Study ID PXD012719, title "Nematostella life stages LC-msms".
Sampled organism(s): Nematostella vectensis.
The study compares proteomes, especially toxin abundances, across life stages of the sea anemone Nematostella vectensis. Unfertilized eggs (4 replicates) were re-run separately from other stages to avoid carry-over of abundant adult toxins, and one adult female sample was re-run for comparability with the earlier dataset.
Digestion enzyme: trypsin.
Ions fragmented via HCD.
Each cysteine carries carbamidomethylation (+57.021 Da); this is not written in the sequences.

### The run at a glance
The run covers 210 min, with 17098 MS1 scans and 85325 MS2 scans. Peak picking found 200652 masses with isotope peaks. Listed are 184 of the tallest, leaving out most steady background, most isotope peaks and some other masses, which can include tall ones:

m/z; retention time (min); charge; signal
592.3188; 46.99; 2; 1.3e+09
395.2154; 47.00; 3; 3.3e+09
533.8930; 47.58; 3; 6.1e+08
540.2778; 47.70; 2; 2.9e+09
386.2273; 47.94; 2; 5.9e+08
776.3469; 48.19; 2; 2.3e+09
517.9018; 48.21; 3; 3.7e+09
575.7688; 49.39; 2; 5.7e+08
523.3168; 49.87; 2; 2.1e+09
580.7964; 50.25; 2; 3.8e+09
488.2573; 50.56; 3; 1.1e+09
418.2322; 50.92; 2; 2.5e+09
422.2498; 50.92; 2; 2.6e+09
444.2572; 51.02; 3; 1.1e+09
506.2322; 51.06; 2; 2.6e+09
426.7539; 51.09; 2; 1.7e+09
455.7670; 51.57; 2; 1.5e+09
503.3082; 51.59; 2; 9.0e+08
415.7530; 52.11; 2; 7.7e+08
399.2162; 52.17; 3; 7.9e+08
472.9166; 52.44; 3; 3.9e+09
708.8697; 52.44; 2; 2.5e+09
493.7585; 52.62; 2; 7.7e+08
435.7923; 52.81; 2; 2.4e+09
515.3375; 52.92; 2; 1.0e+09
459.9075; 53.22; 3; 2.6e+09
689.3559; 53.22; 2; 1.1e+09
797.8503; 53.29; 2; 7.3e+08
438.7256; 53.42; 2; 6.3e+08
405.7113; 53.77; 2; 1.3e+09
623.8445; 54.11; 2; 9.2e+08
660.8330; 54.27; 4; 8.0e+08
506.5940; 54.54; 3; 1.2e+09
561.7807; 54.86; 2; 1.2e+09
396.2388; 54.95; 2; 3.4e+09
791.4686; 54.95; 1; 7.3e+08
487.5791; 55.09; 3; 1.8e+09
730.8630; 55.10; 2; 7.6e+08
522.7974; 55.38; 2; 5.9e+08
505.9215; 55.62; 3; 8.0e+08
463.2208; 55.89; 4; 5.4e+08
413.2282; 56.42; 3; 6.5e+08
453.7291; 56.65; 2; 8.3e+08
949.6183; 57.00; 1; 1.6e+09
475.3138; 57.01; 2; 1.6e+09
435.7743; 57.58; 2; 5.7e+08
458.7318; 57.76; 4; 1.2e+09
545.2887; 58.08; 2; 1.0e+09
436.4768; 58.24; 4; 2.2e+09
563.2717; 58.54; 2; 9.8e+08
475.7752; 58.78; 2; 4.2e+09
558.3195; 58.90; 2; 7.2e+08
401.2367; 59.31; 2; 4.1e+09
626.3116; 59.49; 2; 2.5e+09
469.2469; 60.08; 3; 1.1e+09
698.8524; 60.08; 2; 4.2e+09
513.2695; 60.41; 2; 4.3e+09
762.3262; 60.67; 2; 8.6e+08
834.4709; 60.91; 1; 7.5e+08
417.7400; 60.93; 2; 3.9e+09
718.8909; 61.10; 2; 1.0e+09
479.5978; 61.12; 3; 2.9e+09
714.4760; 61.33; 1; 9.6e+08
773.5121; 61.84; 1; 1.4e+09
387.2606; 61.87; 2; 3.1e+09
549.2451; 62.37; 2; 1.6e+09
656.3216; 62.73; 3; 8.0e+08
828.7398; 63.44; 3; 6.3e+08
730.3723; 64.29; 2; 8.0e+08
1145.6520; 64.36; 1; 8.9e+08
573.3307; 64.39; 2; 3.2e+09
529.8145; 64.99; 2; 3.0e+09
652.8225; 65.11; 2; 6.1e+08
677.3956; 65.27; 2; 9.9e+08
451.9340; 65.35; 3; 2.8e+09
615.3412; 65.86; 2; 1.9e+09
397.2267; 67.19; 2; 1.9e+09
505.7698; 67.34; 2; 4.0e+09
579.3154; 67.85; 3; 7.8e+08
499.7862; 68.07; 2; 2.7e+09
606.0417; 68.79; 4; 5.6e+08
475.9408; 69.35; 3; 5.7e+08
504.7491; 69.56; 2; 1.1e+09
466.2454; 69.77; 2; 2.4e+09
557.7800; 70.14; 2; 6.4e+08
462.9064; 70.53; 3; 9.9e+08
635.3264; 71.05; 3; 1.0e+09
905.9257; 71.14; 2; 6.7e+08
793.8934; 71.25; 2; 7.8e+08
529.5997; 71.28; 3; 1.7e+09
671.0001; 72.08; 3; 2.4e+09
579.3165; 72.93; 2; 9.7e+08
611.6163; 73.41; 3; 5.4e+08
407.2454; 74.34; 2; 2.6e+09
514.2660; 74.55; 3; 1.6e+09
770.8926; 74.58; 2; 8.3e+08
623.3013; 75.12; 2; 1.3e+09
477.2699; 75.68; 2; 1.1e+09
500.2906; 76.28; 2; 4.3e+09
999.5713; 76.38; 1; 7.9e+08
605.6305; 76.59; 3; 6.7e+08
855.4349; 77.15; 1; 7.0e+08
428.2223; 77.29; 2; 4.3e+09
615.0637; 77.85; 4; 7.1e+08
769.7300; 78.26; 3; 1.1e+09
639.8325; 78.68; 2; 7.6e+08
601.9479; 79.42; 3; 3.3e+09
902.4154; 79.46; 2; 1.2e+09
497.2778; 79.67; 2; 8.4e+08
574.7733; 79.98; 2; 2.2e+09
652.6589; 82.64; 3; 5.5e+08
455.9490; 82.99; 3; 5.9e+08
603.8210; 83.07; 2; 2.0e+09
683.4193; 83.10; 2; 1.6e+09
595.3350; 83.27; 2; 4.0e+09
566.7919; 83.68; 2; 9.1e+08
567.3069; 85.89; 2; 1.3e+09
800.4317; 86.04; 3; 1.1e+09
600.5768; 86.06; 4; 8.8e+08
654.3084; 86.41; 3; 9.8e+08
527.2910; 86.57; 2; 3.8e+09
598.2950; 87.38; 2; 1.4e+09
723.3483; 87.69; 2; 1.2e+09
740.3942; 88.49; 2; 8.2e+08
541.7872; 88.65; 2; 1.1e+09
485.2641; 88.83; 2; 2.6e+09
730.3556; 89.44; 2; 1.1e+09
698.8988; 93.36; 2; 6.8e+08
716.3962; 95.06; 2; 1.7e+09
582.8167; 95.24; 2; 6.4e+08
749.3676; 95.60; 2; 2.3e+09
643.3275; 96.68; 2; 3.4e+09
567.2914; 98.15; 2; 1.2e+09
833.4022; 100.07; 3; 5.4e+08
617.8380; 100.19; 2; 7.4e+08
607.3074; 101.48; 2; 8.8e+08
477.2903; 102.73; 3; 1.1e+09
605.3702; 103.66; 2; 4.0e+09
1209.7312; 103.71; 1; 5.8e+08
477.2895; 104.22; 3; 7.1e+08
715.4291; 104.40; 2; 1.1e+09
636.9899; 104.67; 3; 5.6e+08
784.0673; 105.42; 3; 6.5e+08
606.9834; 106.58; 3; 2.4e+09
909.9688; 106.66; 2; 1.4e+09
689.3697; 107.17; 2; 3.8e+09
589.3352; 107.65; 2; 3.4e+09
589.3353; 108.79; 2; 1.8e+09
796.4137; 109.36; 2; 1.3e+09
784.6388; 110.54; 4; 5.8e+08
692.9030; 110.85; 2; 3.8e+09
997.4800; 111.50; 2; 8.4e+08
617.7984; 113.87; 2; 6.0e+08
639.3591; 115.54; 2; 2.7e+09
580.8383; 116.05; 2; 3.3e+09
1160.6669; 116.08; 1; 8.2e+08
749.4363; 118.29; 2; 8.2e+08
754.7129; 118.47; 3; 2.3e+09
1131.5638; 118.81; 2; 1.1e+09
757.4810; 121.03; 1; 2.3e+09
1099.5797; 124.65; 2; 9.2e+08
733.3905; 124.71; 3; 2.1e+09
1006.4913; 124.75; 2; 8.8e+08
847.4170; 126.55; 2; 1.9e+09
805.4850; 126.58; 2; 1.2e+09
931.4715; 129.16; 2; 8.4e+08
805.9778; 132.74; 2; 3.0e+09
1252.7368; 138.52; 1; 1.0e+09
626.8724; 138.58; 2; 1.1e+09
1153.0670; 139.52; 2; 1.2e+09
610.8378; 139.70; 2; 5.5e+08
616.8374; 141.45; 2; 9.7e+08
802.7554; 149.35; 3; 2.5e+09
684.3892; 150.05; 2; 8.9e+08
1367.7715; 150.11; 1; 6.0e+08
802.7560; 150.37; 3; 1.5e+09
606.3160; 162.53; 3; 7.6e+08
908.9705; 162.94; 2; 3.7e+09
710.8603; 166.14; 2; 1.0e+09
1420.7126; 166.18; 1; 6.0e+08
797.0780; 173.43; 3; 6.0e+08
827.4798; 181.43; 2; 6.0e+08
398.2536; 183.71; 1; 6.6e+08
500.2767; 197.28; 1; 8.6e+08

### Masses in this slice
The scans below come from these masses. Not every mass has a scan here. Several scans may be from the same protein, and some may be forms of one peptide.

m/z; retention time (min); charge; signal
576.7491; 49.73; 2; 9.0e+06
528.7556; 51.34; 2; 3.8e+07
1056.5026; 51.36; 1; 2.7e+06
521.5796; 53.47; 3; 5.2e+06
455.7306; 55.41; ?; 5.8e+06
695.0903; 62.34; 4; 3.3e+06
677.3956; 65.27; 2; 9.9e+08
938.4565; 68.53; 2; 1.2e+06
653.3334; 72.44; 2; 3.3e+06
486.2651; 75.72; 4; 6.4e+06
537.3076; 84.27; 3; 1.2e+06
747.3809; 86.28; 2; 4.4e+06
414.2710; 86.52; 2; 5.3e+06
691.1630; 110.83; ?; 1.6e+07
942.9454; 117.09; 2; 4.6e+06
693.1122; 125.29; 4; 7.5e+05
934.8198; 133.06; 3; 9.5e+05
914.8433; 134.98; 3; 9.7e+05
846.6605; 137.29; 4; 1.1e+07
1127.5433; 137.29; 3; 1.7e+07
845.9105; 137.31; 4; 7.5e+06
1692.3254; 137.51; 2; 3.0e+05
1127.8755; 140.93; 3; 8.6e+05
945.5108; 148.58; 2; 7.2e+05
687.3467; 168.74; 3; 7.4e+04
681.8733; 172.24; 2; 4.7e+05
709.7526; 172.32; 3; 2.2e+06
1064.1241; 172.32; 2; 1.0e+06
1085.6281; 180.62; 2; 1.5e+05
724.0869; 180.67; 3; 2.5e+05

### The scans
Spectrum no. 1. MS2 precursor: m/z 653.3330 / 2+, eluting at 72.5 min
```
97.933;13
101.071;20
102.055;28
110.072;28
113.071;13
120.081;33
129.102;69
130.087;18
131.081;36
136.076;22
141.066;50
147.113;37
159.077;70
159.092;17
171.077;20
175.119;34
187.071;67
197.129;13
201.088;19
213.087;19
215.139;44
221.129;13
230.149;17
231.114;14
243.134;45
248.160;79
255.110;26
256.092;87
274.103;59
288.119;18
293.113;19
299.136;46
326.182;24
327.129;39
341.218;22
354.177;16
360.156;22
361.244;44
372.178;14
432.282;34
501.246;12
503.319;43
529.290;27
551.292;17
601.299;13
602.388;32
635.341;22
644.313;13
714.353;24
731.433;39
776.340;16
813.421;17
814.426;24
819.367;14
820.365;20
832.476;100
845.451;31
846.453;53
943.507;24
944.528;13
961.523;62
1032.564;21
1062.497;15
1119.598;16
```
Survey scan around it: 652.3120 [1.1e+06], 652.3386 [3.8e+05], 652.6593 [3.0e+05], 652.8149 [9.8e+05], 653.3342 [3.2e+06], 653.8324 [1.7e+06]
Leading candidate: ADSAETEVAALTK
Confidence: confident
Protein: Tropomyosin (NEMVEDRAFT_v1g237239, Q6S5G5)
Ion assignments:
m/z 147.113: y1 +K
m/z 248.160: y2 +T
m/z 361.244: y3 +L
m/z 432.282: y4 +A
m/z 503.319: y5 +A
m/z 602.388: y6 +V
m/z 731.433: y7 +E
m/z 832.476: y8 +T
m/z 961.523: y9 +E
m/z 1032.564: y10 +A
m/z 1119.598: y11 +S
m/z 187.071: b2 +AD
m/z 274.103: b3 +S
m/z 129.102: y1-H2O
m/z 130.087: y1-NH3
m/z 230.149: y2-H2O
m/z 943.507: y9-H2O
m/z 551.292: y11-H2O++
m/z 256.092: b3-H2O
m/z 327.129: b4-H2O
m/z 159.077: a2
m/z 197.129: int LT-H2O
m/z 201.088: int AE
m/z 215.139: int LT
m/z 288.119: int SAE
m/z 102.055: immonium E

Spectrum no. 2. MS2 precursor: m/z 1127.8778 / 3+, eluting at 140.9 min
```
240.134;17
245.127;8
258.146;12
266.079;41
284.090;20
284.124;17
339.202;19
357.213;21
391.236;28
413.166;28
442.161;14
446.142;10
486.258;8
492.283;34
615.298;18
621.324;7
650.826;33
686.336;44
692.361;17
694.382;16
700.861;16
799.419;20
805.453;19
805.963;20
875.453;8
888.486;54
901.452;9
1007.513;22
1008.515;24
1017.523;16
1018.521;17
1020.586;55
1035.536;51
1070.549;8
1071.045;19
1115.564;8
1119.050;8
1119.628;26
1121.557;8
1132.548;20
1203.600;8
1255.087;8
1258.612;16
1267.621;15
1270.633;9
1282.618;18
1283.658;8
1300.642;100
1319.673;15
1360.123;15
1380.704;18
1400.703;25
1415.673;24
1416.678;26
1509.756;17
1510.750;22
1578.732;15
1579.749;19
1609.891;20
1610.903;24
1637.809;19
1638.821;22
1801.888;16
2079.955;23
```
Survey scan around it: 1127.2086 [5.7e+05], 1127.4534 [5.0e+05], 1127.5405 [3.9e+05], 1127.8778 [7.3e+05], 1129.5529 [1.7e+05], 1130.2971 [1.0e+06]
Leading candidate: LLYCLWTCMGQDDDPFFVVPTKPLPPDR isolated at M+1
Confidence: possible
Protein: Uncharacterized protein (NEMVEDRAFT_v1g60834, A7T892), if the peptide is right
Ion assignments:
m/z 694.382: y6
m/z 1020.586: y9 +PTK
m/z 1119.628: y10 +V
m/z 1609.891: y14
m/z 805.453: y14++
m/z 1070.549: y19++
m/z 1121.557: prec-H2O+++
m/z 1071.045: y19++ 13C
m/z 1610.903: y14 13C

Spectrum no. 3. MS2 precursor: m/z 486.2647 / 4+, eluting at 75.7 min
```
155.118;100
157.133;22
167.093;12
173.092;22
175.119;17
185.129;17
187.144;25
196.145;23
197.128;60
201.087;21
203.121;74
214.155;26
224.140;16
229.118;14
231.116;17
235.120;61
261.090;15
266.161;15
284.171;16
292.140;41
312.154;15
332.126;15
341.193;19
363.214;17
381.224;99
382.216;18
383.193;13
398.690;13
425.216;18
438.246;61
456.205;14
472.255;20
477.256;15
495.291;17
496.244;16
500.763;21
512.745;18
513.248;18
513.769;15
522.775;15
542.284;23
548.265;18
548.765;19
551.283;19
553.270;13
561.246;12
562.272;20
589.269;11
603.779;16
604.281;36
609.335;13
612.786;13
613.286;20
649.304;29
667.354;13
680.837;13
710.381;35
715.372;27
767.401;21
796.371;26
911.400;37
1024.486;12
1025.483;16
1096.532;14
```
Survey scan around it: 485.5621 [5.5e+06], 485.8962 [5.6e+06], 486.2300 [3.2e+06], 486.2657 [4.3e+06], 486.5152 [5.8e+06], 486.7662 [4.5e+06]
Leading candidate: no peptide assigned
A peptide near this m/z would explain some peaks: VMEALDFSHSYR, charge 3, m/z 485.56; its peaks: y1 175.119, b2 231.116, y3 425.216, y4 562.272, y5 649.304, y6 796.371, y7 911.400, y8 1024.486

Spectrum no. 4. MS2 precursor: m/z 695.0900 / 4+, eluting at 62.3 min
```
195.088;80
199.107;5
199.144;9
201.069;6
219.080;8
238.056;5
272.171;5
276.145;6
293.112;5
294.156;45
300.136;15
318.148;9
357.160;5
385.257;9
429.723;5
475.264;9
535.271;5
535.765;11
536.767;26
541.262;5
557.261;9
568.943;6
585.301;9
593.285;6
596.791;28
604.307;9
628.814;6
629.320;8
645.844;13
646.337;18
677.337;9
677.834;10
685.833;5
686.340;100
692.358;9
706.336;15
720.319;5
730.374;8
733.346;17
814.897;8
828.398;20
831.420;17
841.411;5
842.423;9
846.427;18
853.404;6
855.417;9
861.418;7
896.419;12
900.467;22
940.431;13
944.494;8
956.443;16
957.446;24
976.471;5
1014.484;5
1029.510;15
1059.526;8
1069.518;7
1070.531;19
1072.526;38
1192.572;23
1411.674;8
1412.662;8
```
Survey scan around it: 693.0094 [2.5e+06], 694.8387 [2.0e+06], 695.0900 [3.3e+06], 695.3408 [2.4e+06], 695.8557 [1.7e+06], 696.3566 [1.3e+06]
Leading candidate: GHVPVCVHVYPDKTDPELEEAQTR isolated at M+1
Confidence: probable
Protein: Alanyl-transfer RNA synthetases family profile domain-containing protein (NEMVEDRAFT_v1g158880, A7RHY7)
Ion assignments:
m/z 475.264: y4
m/z 604.307: y5 +E
m/z 733.346: y6 +E
m/z 846.427: y7 +L
m/z 1072.526: y9 +PE
m/z 536.767: y9++
m/z 814.897: y14++
m/z 896.419: y15++ +Y
m/z 1014.484: y17++ +HV
m/z 828.398: y21+++
m/z 861.418: y22+++ +V
m/z 195.088: b2 +GH
m/z 294.156: b3 +V
m/z 568.943: b15+++
m/z 276.145: b3-H2O
m/z 357.160: int PVC
m/z 593.285: int PVCVH
m/z 692.358: int PVCVHV

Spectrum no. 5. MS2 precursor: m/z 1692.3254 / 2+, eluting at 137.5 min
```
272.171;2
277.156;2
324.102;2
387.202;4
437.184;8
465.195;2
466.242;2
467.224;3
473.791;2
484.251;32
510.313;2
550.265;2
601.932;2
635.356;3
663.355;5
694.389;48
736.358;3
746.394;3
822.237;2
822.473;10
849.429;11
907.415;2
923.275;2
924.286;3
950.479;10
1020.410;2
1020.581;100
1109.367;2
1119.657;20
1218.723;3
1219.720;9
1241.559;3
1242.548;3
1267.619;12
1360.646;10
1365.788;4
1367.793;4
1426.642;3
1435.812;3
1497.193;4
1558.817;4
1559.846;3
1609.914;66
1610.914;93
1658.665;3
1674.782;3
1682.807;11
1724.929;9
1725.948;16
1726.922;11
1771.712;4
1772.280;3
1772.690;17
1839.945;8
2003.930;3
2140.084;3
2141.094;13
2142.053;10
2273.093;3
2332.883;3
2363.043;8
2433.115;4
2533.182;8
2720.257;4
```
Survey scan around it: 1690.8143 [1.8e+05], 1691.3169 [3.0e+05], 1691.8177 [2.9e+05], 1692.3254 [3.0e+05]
Leading candidate: LLYCLWTCMGQDDDPFFVVPTKPLPPDR isolated at M+3
Confidence: confident
Protein: Uncharacterized protein (NEMVEDRAFT_v1g60834, A7T892)
Ion assignments:
m/z 387.202: y3 +PDR
m/z 484.251: y4 +P
m/z 694.389: y6 +PL
m/z 822.473: y7 +K
m/z 1020.581: y9 +PT
m/z 1119.657: y10 +V
m/z 1218.723: y11 +V
m/z 1365.788: y12 +F
m/z 1609.914: y14 +PF
m/z 1724.929: y15 +D
m/z 1839.945: y16 +D
m/z 2140.084: y19 +GQD
m/z 550.265: b4
m/z 663.355: b5 +L
m/z 849.429: b6 +W
m/z 950.479: b7 +T
m/z 1241.559: b9 +CM
m/z 1426.642: b11 +GQ
m/z 1771.712: b14 +DDD
m/z 466.242: y4-H2O
m/z 467.224: y4-NH3
m/z 635.356: a5
m/z 277.156: int LY
m/z 324.102: int YC
m/z 437.184: int LYC
m/z 1219.720: y11 13C
m/z 1610.914: y14 13C
m/z 2141.094: y19 13C

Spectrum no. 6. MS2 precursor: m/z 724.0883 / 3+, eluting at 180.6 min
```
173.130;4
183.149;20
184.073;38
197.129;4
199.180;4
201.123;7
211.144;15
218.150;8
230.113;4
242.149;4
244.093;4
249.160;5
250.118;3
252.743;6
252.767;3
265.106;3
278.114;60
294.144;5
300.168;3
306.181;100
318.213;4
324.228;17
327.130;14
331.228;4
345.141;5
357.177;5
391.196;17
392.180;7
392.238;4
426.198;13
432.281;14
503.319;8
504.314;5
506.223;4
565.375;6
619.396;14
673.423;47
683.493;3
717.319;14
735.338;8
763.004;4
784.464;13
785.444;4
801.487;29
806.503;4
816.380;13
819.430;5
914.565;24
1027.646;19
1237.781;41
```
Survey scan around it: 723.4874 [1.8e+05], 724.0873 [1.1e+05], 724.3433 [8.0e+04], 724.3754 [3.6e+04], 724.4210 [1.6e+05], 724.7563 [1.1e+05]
Leading candidate: [+43.0058]-AYLDQTVVPILLQGLATLAK
Confidence: probable
Protein: Protein dpy-30 homolog (NEMVEDRAFT_v1g239717, A7RP67)
Ion assignments:
m/z 218.150: y2 +AK
m/z 331.228: y3 +L
m/z 432.281: y4 +T
m/z 503.319: y5 +A
m/z 673.423: y7 +GL
m/z 801.487: y8 +Q
m/z 914.565: y9 +L
m/z 1027.646: y10 +L
m/z 1237.781: y12 +PI
m/z 619.396: y12++
m/z 278.114: b2 +[+43.0058]-AY
m/z 391.196: b3 +L
m/z 506.223: b4 +D
m/z 735.338: b6 +QT
m/z 201.123: y2-NH3
m/z 784.464: y8-NH3
m/z 392.238: y8-H2O++
m/z 717.319: b6-H2O
m/z 816.380: b7-H2O
m/z 250.118: a2
m/z 183.149: int PI-CO
m/z 197.129: int VP
m/z 211.144: int PI
m/z 230.113: int QT
m/z 242.149: int LQ
m/z 244.093: int DQ
m/z 324.228: int PIL
m/z 327.130: int DQT-H2O
m/z 345.141: int DQT
m/z 357.177: int LDQ
m/z 392.180: int YLD

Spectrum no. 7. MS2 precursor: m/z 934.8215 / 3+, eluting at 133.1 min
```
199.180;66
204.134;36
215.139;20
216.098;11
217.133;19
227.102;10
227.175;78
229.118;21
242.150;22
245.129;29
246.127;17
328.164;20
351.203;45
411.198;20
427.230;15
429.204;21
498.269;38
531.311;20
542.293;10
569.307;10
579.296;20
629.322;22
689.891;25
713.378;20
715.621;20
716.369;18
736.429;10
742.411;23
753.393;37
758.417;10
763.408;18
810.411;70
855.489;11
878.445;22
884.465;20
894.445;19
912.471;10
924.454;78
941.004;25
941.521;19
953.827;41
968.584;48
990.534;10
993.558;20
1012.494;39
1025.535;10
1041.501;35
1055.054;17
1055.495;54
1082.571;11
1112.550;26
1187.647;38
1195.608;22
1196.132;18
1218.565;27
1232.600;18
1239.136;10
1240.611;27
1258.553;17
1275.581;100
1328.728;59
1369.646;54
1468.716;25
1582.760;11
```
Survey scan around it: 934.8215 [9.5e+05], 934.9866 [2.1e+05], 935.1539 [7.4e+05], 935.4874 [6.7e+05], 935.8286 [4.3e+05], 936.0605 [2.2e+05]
Leading candidate: LLLSANDKLPFTTLGYMNGPSAFFGK
Confidence: confident
Protein: alkaline phosphatase (NEMVEDRAFT_v1g243830, A7S9U4)
Ion assignments:
m/z 204.134: y2 +GK
m/z 351.203: y3 +F
m/z 498.269: y4 +F
m/z 569.307: y5 +A
m/z 753.393: y7 +PS
m/z 810.411: y8 +G
m/z 924.454: y9 +N
m/z 1055.495: y10 +M
m/z 1218.565: y11 +Y
m/z 1275.581: y12 +G
m/z 227.175: b2 +LL
m/z 855.489: b8
m/z 968.584: b9 +L
m/z 1025.535: b19++
m/z 1258.553: y12-NH3
m/z 199.180: a2
m/z 215.139: int TL
m/z 217.133: int PF-CO
m/z 245.129: int PF

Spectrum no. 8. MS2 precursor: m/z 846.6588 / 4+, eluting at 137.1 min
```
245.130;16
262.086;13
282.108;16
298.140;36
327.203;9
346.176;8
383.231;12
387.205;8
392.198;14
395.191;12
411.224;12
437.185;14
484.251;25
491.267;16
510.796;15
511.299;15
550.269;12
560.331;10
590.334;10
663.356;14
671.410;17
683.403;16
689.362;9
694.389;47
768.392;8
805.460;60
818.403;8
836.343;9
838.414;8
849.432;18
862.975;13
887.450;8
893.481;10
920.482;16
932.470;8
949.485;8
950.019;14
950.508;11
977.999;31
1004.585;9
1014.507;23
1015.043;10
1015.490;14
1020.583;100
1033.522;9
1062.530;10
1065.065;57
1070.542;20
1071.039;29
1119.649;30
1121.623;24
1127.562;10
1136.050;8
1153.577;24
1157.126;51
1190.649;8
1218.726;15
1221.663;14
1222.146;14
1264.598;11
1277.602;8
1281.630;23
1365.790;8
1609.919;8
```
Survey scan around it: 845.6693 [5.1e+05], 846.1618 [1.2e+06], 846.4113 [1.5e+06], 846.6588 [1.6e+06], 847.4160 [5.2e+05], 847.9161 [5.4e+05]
Leading candidate: LLYCLWTCMGQDDDPFFVVPTKPLPPDR isolated at M+3
Confidence: probable
Protein: Uncharacterized protein (NEMVEDRAFT_v1g60834, A7T892)
Ion assignments:
m/z 387.205: y3 +PDR
m/z 484.251: y4 +P
m/z 694.389: y6 +PL
m/z 1020.583: y9 +PTK
m/z 510.796: y9++
m/z 1119.649: y10 +V
m/z 560.331: y10++
m/z 1218.726: y11 +V
m/z 1365.790: y12 +F
m/z 683.403: y12++
m/z 1609.919: y14 +PF
m/z 805.460: y14++
m/z 862.975: y15++ +D
m/z 920.482: y16++ +D
m/z 977.999: y17++ +D
m/z 1070.542: y19++ +GQ
m/z 1136.050: y20++ +M
m/z 550.269: b4
m/z 663.356: b5 +L
m/z 849.432: b6 +W
m/z 1033.522: y18-NH3++
m/z 1127.562: y20-NH3++
m/z 932.470: b7-H2O
m/z 245.130: int PF
m/z 262.086: int TC
m/z 327.203: int PTK
m/z 392.198: int PFF
m/z 437.185: int LYC
m/z 491.267: int PFFV
m/z 590.334: int PFFVV
m/z 511.299: y9++ 13C
m/z 1071.039: y19++ 13C

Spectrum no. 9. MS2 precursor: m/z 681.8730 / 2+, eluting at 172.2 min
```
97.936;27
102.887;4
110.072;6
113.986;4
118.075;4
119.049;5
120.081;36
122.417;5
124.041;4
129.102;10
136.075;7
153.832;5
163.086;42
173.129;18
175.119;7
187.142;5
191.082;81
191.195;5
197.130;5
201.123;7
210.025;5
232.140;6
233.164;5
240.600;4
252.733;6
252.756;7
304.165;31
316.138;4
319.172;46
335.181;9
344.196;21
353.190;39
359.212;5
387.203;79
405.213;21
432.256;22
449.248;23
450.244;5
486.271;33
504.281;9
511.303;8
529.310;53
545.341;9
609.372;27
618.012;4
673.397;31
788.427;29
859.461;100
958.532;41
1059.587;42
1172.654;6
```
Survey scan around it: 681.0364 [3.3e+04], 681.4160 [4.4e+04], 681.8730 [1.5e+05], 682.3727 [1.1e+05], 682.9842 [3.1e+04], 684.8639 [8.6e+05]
Leading candidate: [+43.0058]-FLTVADQLLSGR
Confidence: probable
Protein: Acyl-coenzyme A oxidase (NEMVEDRAFT_v1g86003, A7RLE0)
Ion assignments:
m/z 175.119: y1 +R
m/z 232.140: y2 +G
m/z 319.172: y3 +S
m/z 432.256: y4 +L
m/z 545.341: y5 +L
m/z 673.397: y6 +Q
m/z 788.427: y7 +D
m/z 859.461: y8 +A
m/z 958.532: y9 +V
m/z 1059.587: y10 +T
m/z 1172.654: y11 +L
m/z 191.082: b1 +[+43.0058]-F
m/z 304.165: b2 +L
m/z 405.213: b3 +T
m/z 504.281: b4 +V
m/z 387.203: b3-H2O
m/z 486.271: b4-H2O
m/z 163.086: a1
m/z 173.129: int TV-CO
m/z 201.123: int TV
m/z 120.081: immonium F

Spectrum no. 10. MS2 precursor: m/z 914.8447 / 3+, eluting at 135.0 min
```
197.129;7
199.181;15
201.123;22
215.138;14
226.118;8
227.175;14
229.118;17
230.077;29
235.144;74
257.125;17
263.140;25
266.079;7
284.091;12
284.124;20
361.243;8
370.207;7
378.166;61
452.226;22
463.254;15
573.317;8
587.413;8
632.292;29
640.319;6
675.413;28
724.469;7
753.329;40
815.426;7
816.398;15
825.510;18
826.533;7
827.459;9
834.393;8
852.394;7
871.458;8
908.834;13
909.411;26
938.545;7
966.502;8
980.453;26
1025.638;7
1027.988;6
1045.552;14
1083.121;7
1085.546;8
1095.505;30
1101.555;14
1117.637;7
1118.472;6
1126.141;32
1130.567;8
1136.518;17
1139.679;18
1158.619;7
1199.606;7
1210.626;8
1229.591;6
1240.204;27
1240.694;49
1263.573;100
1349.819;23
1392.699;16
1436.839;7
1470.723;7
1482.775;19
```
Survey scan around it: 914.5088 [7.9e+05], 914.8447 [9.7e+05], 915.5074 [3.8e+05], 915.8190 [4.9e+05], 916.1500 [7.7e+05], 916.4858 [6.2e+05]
Leading candidate: YVDISGNSLKDLSPLNSLTHLLTLK isolated at M+1
Confidence: probable
Protein: Leucine-rich repeat-containing protein 23 (NEMVEDRAFT_v1g237728, A7REV6)
Ion assignments:
m/z 361.243: y3 +TLK
m/z 587.413: y5 +LL
m/z 724.469: y6 +H
m/z 825.510: y7 +T
m/z 1025.638: y9 +SL
m/z 1139.679: y10 +N
m/z 1349.819: y12 +PL
m/z 675.413: y12++
m/z 1436.839: y13 +S
m/z 1126.141: y21++
m/z 1240.204: y23++ +DI
m/z 263.140: b2 +YV
m/z 378.166: b3 +D
m/z 1392.699: b13
m/z 1117.637: y21-NH3++
m/z 235.144: a2
m/z 908.834: prec-NH3+++

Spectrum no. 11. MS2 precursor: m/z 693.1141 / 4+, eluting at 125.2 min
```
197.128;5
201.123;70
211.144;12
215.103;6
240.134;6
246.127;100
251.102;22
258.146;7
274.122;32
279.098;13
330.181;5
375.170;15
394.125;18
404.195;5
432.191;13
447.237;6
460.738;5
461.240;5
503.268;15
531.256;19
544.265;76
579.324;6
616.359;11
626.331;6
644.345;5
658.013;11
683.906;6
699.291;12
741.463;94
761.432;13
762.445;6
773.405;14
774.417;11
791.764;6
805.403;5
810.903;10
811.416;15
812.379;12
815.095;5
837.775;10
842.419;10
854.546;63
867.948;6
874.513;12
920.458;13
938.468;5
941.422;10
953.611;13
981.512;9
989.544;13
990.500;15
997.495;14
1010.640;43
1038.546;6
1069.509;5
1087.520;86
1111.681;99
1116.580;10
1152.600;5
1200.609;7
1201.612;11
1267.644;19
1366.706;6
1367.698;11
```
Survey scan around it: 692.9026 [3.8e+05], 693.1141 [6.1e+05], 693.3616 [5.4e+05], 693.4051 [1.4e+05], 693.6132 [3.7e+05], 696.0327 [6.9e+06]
Leading candidate: SLVDYDLGGPLHSLVIPGEMHFLEK isolated at M+3
Confidence: possible
Protein: diphthine methyl ester synthase (NEMVEDRAFT_v1g93189, A7RTU2), if the peptide is right
Ion assignments:
m/z 1087.520: y9
m/z 544.265: y9++
m/z 1200.609: y10 +I
m/z 201.123: b2 +SL
m/z 258.146: y2-H2O
m/z 1069.509: y9-H2O
m/z 394.125: int DYD
m/z 699.291: int PGEMHF
m/z 1201.612: y10 13C

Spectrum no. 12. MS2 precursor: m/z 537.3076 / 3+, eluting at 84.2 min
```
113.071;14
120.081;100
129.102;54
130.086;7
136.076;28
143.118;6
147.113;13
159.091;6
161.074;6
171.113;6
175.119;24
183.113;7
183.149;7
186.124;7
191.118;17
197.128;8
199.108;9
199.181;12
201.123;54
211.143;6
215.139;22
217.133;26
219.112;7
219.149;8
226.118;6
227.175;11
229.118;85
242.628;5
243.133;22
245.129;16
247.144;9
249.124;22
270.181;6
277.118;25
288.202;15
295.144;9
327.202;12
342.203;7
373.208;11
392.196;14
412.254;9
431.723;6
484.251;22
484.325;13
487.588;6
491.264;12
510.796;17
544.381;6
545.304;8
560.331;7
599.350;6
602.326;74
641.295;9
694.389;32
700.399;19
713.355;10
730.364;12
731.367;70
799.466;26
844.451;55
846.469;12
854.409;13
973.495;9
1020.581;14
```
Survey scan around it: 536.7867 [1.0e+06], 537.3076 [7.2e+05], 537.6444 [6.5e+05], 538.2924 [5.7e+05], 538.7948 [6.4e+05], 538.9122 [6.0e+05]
Leading candidate: PFFVVPTKPLPPDR
Confidence: confident
Protein: Uncharacterized protein (NEMVEDRAFT_v1g60834, A7T892)
Ion assignments:
m/z 175.119: y1 +R
m/z 484.251: y4 +PPD
m/z 242.628: y4++
m/z 694.389: y6 +PL
m/z 1020.581: y9 +PTK
m/z 510.796: y9++
m/z 560.331: y10++ +V
m/z 245.129: b2 +PF
m/z 392.196: b3 +F
m/z 491.264: b4 +V
m/z 217.133: a2
m/z 327.202: int PTK
m/z 120.081: immonium F

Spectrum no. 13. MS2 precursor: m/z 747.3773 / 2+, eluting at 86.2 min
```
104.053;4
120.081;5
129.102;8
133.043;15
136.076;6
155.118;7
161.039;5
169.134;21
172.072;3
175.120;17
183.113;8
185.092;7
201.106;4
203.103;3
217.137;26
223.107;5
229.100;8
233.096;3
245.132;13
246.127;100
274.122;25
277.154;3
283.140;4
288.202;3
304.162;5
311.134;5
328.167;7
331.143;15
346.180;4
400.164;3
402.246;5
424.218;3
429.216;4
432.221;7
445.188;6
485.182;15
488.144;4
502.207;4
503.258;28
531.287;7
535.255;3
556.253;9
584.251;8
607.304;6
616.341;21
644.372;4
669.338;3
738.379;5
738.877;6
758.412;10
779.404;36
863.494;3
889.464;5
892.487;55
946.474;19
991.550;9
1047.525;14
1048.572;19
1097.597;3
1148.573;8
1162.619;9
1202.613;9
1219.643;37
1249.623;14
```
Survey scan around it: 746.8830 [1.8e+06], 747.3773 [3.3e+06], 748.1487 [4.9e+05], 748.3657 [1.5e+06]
Leading candidate: LMTTTGMNLENLR
Confidence: confident
Protein: Leucine-rich repeat-containing protein 23 (NEMVEDRAFT_v1g237728, A7REV6)
Ion assignments:
m/z 175.120: y1 +R
m/z 288.202: y2 +L
m/z 402.246: y3 +N
m/z 531.287: y4 +E
m/z 644.372: y5 +L
m/z 758.412: y6 +N
m/z 889.464: y7 +M
m/z 946.474: y8 +G
m/z 1047.525: y9 +T
m/z 1148.573: y10 +T
m/z 1249.623: y11 +T
m/z 245.132: b2 +LM
m/z 346.180: b3 +T
m/z 328.167: b3-H2O
m/z 429.216: b4-H2O
m/z 217.137: a2
m/z 738.379: prec-H2O++
m/z 104.053: immonium M
m/z 738.877: prec-H2O++ 13C
Probable second peptide in the scan: CLGNGVLYIAQER, charge 2, m/z 746.88; its peaks: b2 274.122, y2 304.162, b3 331.143, y3 432.221, b4 445.188, b5 502.207, y4 503.258, y5 616.341, y6 779.404, y7 892.487, y9 1048.572, y10 1162.619, y11 1219.643

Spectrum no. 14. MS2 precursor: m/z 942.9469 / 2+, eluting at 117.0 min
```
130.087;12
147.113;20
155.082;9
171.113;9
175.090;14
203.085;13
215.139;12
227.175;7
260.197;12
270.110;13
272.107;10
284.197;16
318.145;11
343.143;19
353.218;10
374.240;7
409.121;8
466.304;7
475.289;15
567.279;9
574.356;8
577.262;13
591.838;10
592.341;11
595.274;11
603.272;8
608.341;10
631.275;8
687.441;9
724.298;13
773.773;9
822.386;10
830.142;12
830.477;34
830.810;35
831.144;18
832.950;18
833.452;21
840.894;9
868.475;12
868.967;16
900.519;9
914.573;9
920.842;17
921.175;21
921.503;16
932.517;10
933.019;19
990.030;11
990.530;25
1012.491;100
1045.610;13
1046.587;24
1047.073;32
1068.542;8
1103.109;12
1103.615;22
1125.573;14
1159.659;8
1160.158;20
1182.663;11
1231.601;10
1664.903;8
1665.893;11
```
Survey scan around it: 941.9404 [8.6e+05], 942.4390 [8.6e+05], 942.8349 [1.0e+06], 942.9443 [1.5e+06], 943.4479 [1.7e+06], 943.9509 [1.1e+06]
Leading candidate: EIGPDTM[+15.9949]IPCFSFNLK
Confidence: probable
Protein: Uncharacterized protein (NEMVEDRAFT_v1g60834, A7T892)
Ion assignments:
m/z 147.113: y1 +K
m/z 260.197: y2 +L
m/z 374.240: y3 +N
m/z 608.341: y5 +SF
m/z 1012.491: y8 +PCF
m/z 1125.573: y9 +I
m/z 130.087: y1-NH3
m/z 595.274: b6-H2O
m/z 215.139: a2
m/z 270.110: int GPD

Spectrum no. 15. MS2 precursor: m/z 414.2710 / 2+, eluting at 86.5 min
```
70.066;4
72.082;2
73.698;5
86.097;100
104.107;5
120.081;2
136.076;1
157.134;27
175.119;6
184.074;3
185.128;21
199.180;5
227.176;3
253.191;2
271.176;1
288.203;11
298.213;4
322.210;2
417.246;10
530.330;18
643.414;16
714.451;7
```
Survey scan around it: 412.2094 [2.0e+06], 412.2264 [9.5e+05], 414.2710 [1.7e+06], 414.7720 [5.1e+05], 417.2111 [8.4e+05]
Leading candidate: LAILELR
Confidence: confident
Protein: Leucine-rich repeat-containing protein 23 (NEMVEDRAFT_v1g237728, A7REV6)
Ion assignments:
m/z 175.119: y1 +R
m/z 288.203: y2 +L
m/z 417.246: y3 +E
m/z 530.330: y4 +L
m/z 643.414: y5 +I
m/z 322.210: y5++
m/z 714.451: y6 +A
m/z 185.128: b2 +LA
m/z 298.213: b3 +I
m/z 271.176: y2-NH3
m/z 157.134: a2
m/z 199.180: int IL-CO
m/z 227.176: int IL
m/z 86.097: immonium L/I

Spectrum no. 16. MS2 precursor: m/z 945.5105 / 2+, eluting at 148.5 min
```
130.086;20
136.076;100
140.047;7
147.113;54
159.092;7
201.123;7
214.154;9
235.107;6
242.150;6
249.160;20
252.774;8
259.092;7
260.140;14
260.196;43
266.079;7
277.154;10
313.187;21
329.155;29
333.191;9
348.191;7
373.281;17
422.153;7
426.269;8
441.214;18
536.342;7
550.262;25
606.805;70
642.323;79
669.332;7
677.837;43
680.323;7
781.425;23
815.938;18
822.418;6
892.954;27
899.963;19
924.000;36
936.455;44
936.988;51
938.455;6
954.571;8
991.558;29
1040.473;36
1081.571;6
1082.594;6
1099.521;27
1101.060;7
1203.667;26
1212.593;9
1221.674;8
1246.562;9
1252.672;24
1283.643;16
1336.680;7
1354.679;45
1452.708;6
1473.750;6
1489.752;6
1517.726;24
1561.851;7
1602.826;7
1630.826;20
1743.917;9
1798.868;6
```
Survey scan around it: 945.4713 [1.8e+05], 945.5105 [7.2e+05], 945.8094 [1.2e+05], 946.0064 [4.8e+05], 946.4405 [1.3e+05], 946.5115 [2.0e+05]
Leading candidate: [+43.0058]-ERPPNAIDYLAAYLLK
Confidence: unlikely
Protein: Protein dpy-30 homolog (NEMVEDRAFT_v1g239717, A7RP67), if the peptide is right
Ion assignments:
m/z 147.113: y1 +K
m/z 260.196: y2 +L
m/z 373.281: y3 +L
m/z 536.342: y4 +Y
m/z 954.571: y8
m/z 1561.851: y14
m/z 781.425: y14++
m/z 329.155: b2 +[+43.0058]-ER
m/z 936.455: b8
m/z 1099.521: b9 +Y
m/z 550.262: b9++
m/z 1212.593: b10 +L
m/z 606.805: b10++
m/z 1283.643: b11 +A
m/z 642.323: b11++
m/z 1354.679: b12 +A
m/z 677.837: b12++
m/z 1517.726: b13 +Y
m/z 1630.826: b14 +L
m/z 1743.917: b15 +L
m/z 130.086: y1-NH3
m/z 1336.680: b12-H2O
m/z 669.332: b12-NH3++
m/z 1489.752: a13
m/z 1602.826: a14
m/z 936.988: prec-NH3++
m/z 235.107: int AY
m/z 249.160: int YL-CO
m/z 277.154: int YL
m/z 348.191: int YLA
m/z 136.076: immonium Y

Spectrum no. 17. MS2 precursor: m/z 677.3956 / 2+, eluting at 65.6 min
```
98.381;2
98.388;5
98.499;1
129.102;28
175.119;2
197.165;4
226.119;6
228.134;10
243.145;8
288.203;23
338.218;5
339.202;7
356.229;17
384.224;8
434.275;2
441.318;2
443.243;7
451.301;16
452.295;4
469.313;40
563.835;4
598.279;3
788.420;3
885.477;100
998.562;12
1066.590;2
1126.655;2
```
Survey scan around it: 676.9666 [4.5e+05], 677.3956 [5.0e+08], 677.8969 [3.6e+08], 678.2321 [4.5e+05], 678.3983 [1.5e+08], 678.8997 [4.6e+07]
Leading candidate: INKLPGSLQDIR
Confidence: likely
Ion assignments:
m/z 175.119: y1 +R
m/z 288.203: y2 +I
m/z 788.420: y7
m/z 885.477: y8 +P
m/z 443.243: y8++
m/z 998.562: y9 +L
m/z 1126.655: y10 +K
m/z 563.835: y10++
m/z 228.134: b2 +IN
m/z 356.229: b3 +K
m/z 469.313: b4 +L
m/z 1066.590: b10
m/z 338.218: b3-H2O
m/z 339.202: b3-NH3
m/z 451.301: b4-H2O
m/z 441.318: a4
m/z 243.145: int NK
m/z 598.279: int PGSLQD

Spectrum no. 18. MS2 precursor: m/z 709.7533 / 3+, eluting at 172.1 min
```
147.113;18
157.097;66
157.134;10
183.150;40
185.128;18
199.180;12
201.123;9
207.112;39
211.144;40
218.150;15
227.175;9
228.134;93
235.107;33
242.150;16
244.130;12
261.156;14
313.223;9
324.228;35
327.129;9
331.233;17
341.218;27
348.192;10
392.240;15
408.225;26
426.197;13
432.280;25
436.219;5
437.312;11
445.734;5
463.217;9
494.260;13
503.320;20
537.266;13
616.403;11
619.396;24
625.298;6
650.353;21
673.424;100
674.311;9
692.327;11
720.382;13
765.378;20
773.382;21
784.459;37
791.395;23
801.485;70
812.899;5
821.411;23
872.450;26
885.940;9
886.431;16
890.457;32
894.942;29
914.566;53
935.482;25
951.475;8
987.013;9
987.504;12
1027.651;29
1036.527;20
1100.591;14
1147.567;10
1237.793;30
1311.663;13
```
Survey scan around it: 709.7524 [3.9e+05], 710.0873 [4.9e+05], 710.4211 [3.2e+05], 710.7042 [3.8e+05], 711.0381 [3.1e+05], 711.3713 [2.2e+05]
Against scan 6, this peptide measures about 43.01 Da lighter. Shared peaks include scan 6's y4, y5, y7, y8, y9, y10, y12 and y12++. Moved by the same mass: that scan's b2 to 235.107, b3 to 348.192, b4 to 463.217, b6 to 692.327.
Leading candidate: AYLDQTVVPILLQGLATLAK
Confidence: confident
Protein: Protein dpy-30 homolog (NEMVEDRAFT_v1g239717, A7RP67)
Ion assignments:
m/z 147.113: y1 +K
m/z 218.150: y2 +A
m/z 331.233: y3 +L
m/z 432.280: y4 +T
m/z 503.320: y5 +A
m/z 616.403: y6 +L
m/z 673.424: y7 +G
m/z 801.485: y8 +Q
m/z 914.566: y9 +L
m/z 1027.651: y10 +L
m/z 1237.793: y12 +PI
m/z 619.396: y12++
m/z 235.107: b2 +AY
m/z 348.192: b3 +L
m/z 463.217: b4 +D
m/z 692.327: b6 +QT
m/z 791.395: b7 +V
m/z 890.457: b8 +V
m/z 987.504: b9 +P
m/z 1100.591: b10 +I
m/z 201.123: y2-NH3
m/z 313.223: y3-H2O
m/z 784.459: y8-NH3
m/z 392.240: y8-H2O++
m/z 674.311: b6-H2O
m/z 773.382: b7-H2O
m/z 872.450: b8-H2O
m/z 207.112: a2
m/z 157.134: int LA-CO
m/z 183.150: int PI-CO
m/z 185.128: int LA
m/z 199.180: int IL-CO
m/z 211.144: int PI
m/z 227.175: int IL
m/z 242.150: int LQ
m/z 324.228: int PIL
m/z 437.312: int PILL

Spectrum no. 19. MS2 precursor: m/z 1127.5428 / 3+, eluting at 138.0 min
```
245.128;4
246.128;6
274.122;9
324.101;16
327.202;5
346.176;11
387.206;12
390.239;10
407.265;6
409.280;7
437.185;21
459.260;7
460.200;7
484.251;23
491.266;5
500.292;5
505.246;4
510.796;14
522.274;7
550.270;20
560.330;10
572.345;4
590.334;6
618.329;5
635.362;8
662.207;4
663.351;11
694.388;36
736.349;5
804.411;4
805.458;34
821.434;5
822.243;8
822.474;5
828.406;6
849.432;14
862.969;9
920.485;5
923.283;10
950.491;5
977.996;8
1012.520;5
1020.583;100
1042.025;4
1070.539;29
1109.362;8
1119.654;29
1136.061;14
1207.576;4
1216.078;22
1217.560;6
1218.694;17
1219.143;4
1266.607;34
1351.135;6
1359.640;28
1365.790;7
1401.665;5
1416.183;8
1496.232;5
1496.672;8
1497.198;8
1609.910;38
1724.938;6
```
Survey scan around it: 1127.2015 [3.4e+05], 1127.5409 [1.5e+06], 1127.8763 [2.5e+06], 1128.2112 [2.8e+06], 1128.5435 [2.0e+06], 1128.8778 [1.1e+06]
Relative to scan 12, the neutral mass is about 1770.71 Da heavier. Recurring here: scan 12's y4, y6, y9, y9++ and y10++.
Leading candidate: LLYCLWTCMGQDDDPFFVVPTKPLPPDR
Confidence: confident
Protein: Uncharacterized protein (NEMVEDRAFT_v1g60834, A7T892)
Ion assignments:
m/z 484.251: y4
m/z 694.388: y6 +PL
m/z 1020.583: y9 +PTK
m/z 510.796: y9++
m/z 1119.654: y10 +V
m/z 560.330: y10++
m/z 1365.790: y12 +FV
m/z 1609.910: y14 +PF
m/z 805.458: y14++
m/z 1724.938: y15 +D
m/z 862.969: y15++
m/z 920.485: y16++ +D
m/z 977.996: y17++ +D
m/z 1042.025: y18++ +Q
m/z 1070.539: y19++ +G
m/z 1136.061: y20++ +M
m/z 1216.078: y21++ +C
m/z 1266.607: y22++ +T
m/z 1359.640: y23++ +W
m/z 1416.183: y24++ +L
m/z 390.239: b3 +LLY
m/z 550.270: b4 +C
m/z 663.351: b5 +L
m/z 849.432: b6 +W
m/z 1351.135: y23-NH3++
m/z 522.274: a4
m/z 635.362: a5
m/z 821.434: a6
m/z 245.128: int PF
m/z 246.128: int CL-CO
m/z 274.122: int CL
m/z 324.101: int YC
m/z 327.202: int PTK
m/z 437.185: int LYC
m/z 460.200: int CLW
m/z 491.266: int PFFV
m/z 590.334: int PFFVV

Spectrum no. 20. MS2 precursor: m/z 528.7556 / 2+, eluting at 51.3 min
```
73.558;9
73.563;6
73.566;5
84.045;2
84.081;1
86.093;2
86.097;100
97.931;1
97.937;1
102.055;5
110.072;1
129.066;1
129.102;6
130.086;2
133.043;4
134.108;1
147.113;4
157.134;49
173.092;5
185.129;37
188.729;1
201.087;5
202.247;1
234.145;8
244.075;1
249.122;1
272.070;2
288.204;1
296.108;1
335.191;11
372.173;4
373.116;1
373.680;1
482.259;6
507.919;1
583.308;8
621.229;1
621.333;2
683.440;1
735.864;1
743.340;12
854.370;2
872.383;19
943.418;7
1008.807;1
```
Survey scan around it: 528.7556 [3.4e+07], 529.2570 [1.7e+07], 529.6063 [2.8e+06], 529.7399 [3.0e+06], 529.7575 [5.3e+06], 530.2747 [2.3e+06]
Leading candidate: LAECTFTSK
Confidence: confident
Protein: Uncharacterized protein (NEMVEDRAFT_v1g60834, A7T892)
Ion assignments:
m/z 147.113: y1 +K
m/z 234.145: y2 +S
m/z 335.191: y3 +T
m/z 482.259: y4 +F
m/z 583.308: y5 +T
m/z 743.340: y6 +C
m/z 372.173: y6++
m/z 872.383: y7 +E
m/z 943.418: y8 +A
m/z 185.129: b2 +LA
m/z 129.102: y1-H2O
m/z 130.086: y1-NH3
m/z 854.370: y7-H2O
m/z 157.134: a2
m/z 173.092: int AE-CO
m/z 201.087: int AE
m/z 249.122: int TF
m/z 84.045: immonium E-H2O
m/z 84.081: immonium K-NH3
m/z 86.097: immonium L/I
m/z 102.055: immonium E
m/z 133.043: immonium C(cam)

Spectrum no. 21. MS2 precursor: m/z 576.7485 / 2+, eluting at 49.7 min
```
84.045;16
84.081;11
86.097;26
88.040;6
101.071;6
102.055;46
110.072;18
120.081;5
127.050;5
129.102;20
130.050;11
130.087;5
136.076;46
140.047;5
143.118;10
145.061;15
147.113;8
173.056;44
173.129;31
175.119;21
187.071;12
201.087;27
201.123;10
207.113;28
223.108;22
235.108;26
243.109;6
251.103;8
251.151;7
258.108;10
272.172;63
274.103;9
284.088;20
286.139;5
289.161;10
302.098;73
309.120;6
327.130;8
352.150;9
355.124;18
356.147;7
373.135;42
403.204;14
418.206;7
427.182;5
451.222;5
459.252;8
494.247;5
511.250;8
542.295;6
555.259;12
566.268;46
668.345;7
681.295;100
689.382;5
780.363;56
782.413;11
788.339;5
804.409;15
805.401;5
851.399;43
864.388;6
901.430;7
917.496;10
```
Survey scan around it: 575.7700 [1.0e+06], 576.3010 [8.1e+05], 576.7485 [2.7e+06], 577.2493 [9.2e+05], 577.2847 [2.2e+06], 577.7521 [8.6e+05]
Leading candidate: EGDAVDYNGGR
Confidence: likely
Ion assignments:
m/z 175.119: y1 +R
m/z 289.161: y3 +GG
m/z 403.204: y4 +N
m/z 566.268: y5 +Y
m/z 681.295: y6 +D
m/z 780.363: y7 +V
m/z 851.399: y8 +A
m/z 187.071: b2 +EG
m/z 302.098: b3 +D
m/z 373.135: b4 +A
m/z 284.088: b3-H2O
m/z 355.124: b4-H2O
m/z 102.055: a1
m/z 274.103: a3
m/z 145.061: int GD-CO
m/z 173.056: int GD
m/z 286.139: int DAV
m/z 84.045: immonium E-H2O
m/z 88.040: immonium D
m/z 136.076: immonium Y

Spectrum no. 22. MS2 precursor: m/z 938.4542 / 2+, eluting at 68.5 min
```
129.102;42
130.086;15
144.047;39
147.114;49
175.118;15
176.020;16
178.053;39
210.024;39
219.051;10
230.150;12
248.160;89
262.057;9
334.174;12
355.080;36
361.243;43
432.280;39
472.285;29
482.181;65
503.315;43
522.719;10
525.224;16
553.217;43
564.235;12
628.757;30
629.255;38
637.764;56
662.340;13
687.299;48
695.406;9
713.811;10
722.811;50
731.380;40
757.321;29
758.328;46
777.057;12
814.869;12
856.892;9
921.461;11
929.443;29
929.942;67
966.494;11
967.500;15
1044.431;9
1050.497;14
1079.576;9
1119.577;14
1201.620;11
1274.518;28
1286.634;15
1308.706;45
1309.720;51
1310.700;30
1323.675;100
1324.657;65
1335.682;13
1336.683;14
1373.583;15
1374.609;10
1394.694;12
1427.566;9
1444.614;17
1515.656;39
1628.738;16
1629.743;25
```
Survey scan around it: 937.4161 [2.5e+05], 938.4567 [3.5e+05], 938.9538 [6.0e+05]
Against scan 1, the neutral mass is about 570.24 Da heavier. The peaks in common include that scan's y1, y2, y3, y4, y5 and y11. Moved by the same mass: that scan's b2 to 757.321 (b7 here).
Leading candidate: NANDRADSAETEVAALTK
Confidence: confident
Protein: Tropomyosin (NEMVEDRAFT_v1g237239, Q6S5G5)
Ion assignments:
m/z 147.114: y1 +K
m/z 248.160: y2 +T
m/z 361.243: y3 +L
m/z 432.280: y4 +A
m/z 503.315: y5 +A
m/z 1119.577: y11
m/z 731.380: y14++ +RAD
m/z 757.321: b7
m/z 1044.431: b10 +SAE
m/z 522.719: b10++
m/z 1274.518: b12 +TE
m/z 637.764: b12++
m/z 1373.583: b13 +V
m/z 687.299: b13++
m/z 1444.614: b14 +A
m/z 722.811: b14++
m/z 1515.656: b15 +A
m/z 758.328: b15++
m/z 1628.738: b16 +L
m/z 814.869: b16++
m/z 129.102: y1-H2O
m/z 130.086: y1-NH3
m/z 230.150: y2-H2O
m/z 564.235: b11-H2O++
m/z 628.757: b12-H2O++
m/z 629.255: b12-NH3++
m/z 713.811: b14-H2O++
m/z 856.892: b17-NH3++
m/z 929.443: prec-H2O++
m/z 929.942: prec-NH3++
m/z 1629.743: b16 13C

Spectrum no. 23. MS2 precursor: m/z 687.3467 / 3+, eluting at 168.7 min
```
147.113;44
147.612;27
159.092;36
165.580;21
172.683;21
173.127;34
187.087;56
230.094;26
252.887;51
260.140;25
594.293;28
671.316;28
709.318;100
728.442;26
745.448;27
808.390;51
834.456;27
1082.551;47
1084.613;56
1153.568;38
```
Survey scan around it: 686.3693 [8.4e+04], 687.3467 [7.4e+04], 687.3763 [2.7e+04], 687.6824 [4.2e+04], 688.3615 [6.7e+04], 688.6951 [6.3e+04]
Leading candidate: [+43.0058]-WIFAAHELAAVVDGSMATK
Confidence: possible
Protein: Acyl-coenzyme A oxidase (NEMVEDRAFT_v1g86003, A7RLE0), if the peptide is right
Ion assignments:
m/z 147.113: y1 +K
m/z 594.293: y6
m/z 709.318: y7 +D
m/z 808.390: y8 +V
m/z 230.094: b1 +[+43.0058]-W
m/z 1082.551: b9
m/z 1153.568: b10 +A
m/z 159.092: immonium W

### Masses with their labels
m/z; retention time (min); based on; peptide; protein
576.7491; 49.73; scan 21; EGDAVDYNGGR (uncertain); -
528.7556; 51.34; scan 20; LAECTFTSK; Uncharacterized protein (A7T892)
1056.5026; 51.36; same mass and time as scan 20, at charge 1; LAECTFTSK; Uncharacterized protein (A7T892)
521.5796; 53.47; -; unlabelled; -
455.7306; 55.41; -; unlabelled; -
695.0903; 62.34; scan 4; GHVPVCVHVYPDKTDPELEEAQTR isolated at M+1; Alanyl-transfer RNA synthetases family profile domain-containing protein (A7RHY7)
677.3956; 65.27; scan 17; INKLPGSLQDIR (uncertain); -
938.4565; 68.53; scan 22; NANDRADSAETEVAALTK; Tropomyosin (Q6S5G5)
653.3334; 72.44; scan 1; ADSAETEVAALTK; Tropomyosin (Q6S5G5)
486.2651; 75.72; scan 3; unlabelled; -
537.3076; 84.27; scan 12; PFFVVPTKPLPPDR; Uncharacterized protein (A7T892)
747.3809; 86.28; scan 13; LMTTTGMNLENLR; Leucine-rich repeat-containing protein 23 (A7REV6)
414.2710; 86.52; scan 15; LAILELR; Leucine-rich repeat-containing protein 23 (A7REV6)
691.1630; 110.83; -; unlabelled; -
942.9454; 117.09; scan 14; EIGPDTM[+15.9949]IPCFSFNLK; Uncharacterized protein (A7T892)
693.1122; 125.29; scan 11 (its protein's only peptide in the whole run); SLVDYDLGGPLHSLVIPGEMHFLEK isolated at M+3 (uncertain); diphthine methyl ester synthase (A7RTU2), if the peptide is right (rests on one peptide)
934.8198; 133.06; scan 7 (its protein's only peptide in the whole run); LLLSANDKLPFTTLGYMNGPSAFFGK; alkaline phosphatase (A7S9U4) (rests on one peptide)
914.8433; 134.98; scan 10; YVDISGNSLKDLSPLNSLTHLLTLK isolated at M+1; Leucine-rich repeat-containing protein 23 (A7REV6)
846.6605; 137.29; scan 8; LLYCLWTCMGQDDDPFFVVPTKPLPPDR isolated at M+3; Uncharacterized protein (A7T892)
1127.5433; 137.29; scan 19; LLYCLWTCMGQDDDPFFVVPTKPLPPDR; Uncharacterized protein (A7T892)
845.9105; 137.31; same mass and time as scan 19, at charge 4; LLYCLWTCMGQDDDPFFVVPTKPLPPDR; Uncharacterized protein (A7T892)
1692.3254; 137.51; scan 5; LLYCLWTCMGQDDDPFFVVPTKPLPPDR isolated at M+3; Uncharacterized protein (A7T892)
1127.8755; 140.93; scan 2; LLYCLWTCMGQDDDPFFVVPTKPLPPDR isolated at M+1 (uncertain); Uncharacterized protein (A7T892), if the peptide is right
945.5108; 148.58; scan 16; [+43.0058]-ERPPNAIDYLAAYLLK (only a guess); Protein dpy-30 homolog (A7RP67), if the peptide is right
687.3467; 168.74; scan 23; [+43.0058]-WIFAAHELAAVVDGSMATK (only a guess); Acyl-coenzyme A oxidase (A7RLE0), if the peptide is right
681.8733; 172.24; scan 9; [+43.0058]-FLTVADQLLSGR; Acyl-coenzyme A oxidase (A7RLE0)
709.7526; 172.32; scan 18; AYLDQTVVPILLQGLATLAK; Protein dpy-30 homolog (A7RP67)
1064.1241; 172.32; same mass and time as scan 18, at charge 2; AYLDQTVVPILLQGLATLAK; Protein dpy-30 homolog (A7RP67)
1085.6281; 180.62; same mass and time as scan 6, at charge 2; [+43.0058]-AYLDQTVVPILLQGLATLAK; Protein dpy-30 homolog (A7RP67)
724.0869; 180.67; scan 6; [+43.0058]-AYLDQTVVPILLQGLATLAK; Protein dpy-30 homolog (A7RP67)

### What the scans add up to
- Scans 1 and 22: 2 peptides of Tropomyosin (NEMVEDRAFT_v1g237239, Q6S5G5). These scans cover residues 31-48 of its 242 residues.
- Scans 5, 8, 12, 14, 19 and 20: 4 peptides of Uncharacterized protein (NEMVEDRAFT_v1g60834, A7T892). These scans cover residues 494-530 and 569-584 of its 585 residues. Scan 2 may belong here too.
- Scans 10, 13 and 15: 3 peptides of Leucine-rich repeat-containing protein 23 (NEMVEDRAFT_v1g237728, A7REV6). These scans cover residues 81-105, 167-173 and 177-189 of its 329 residues.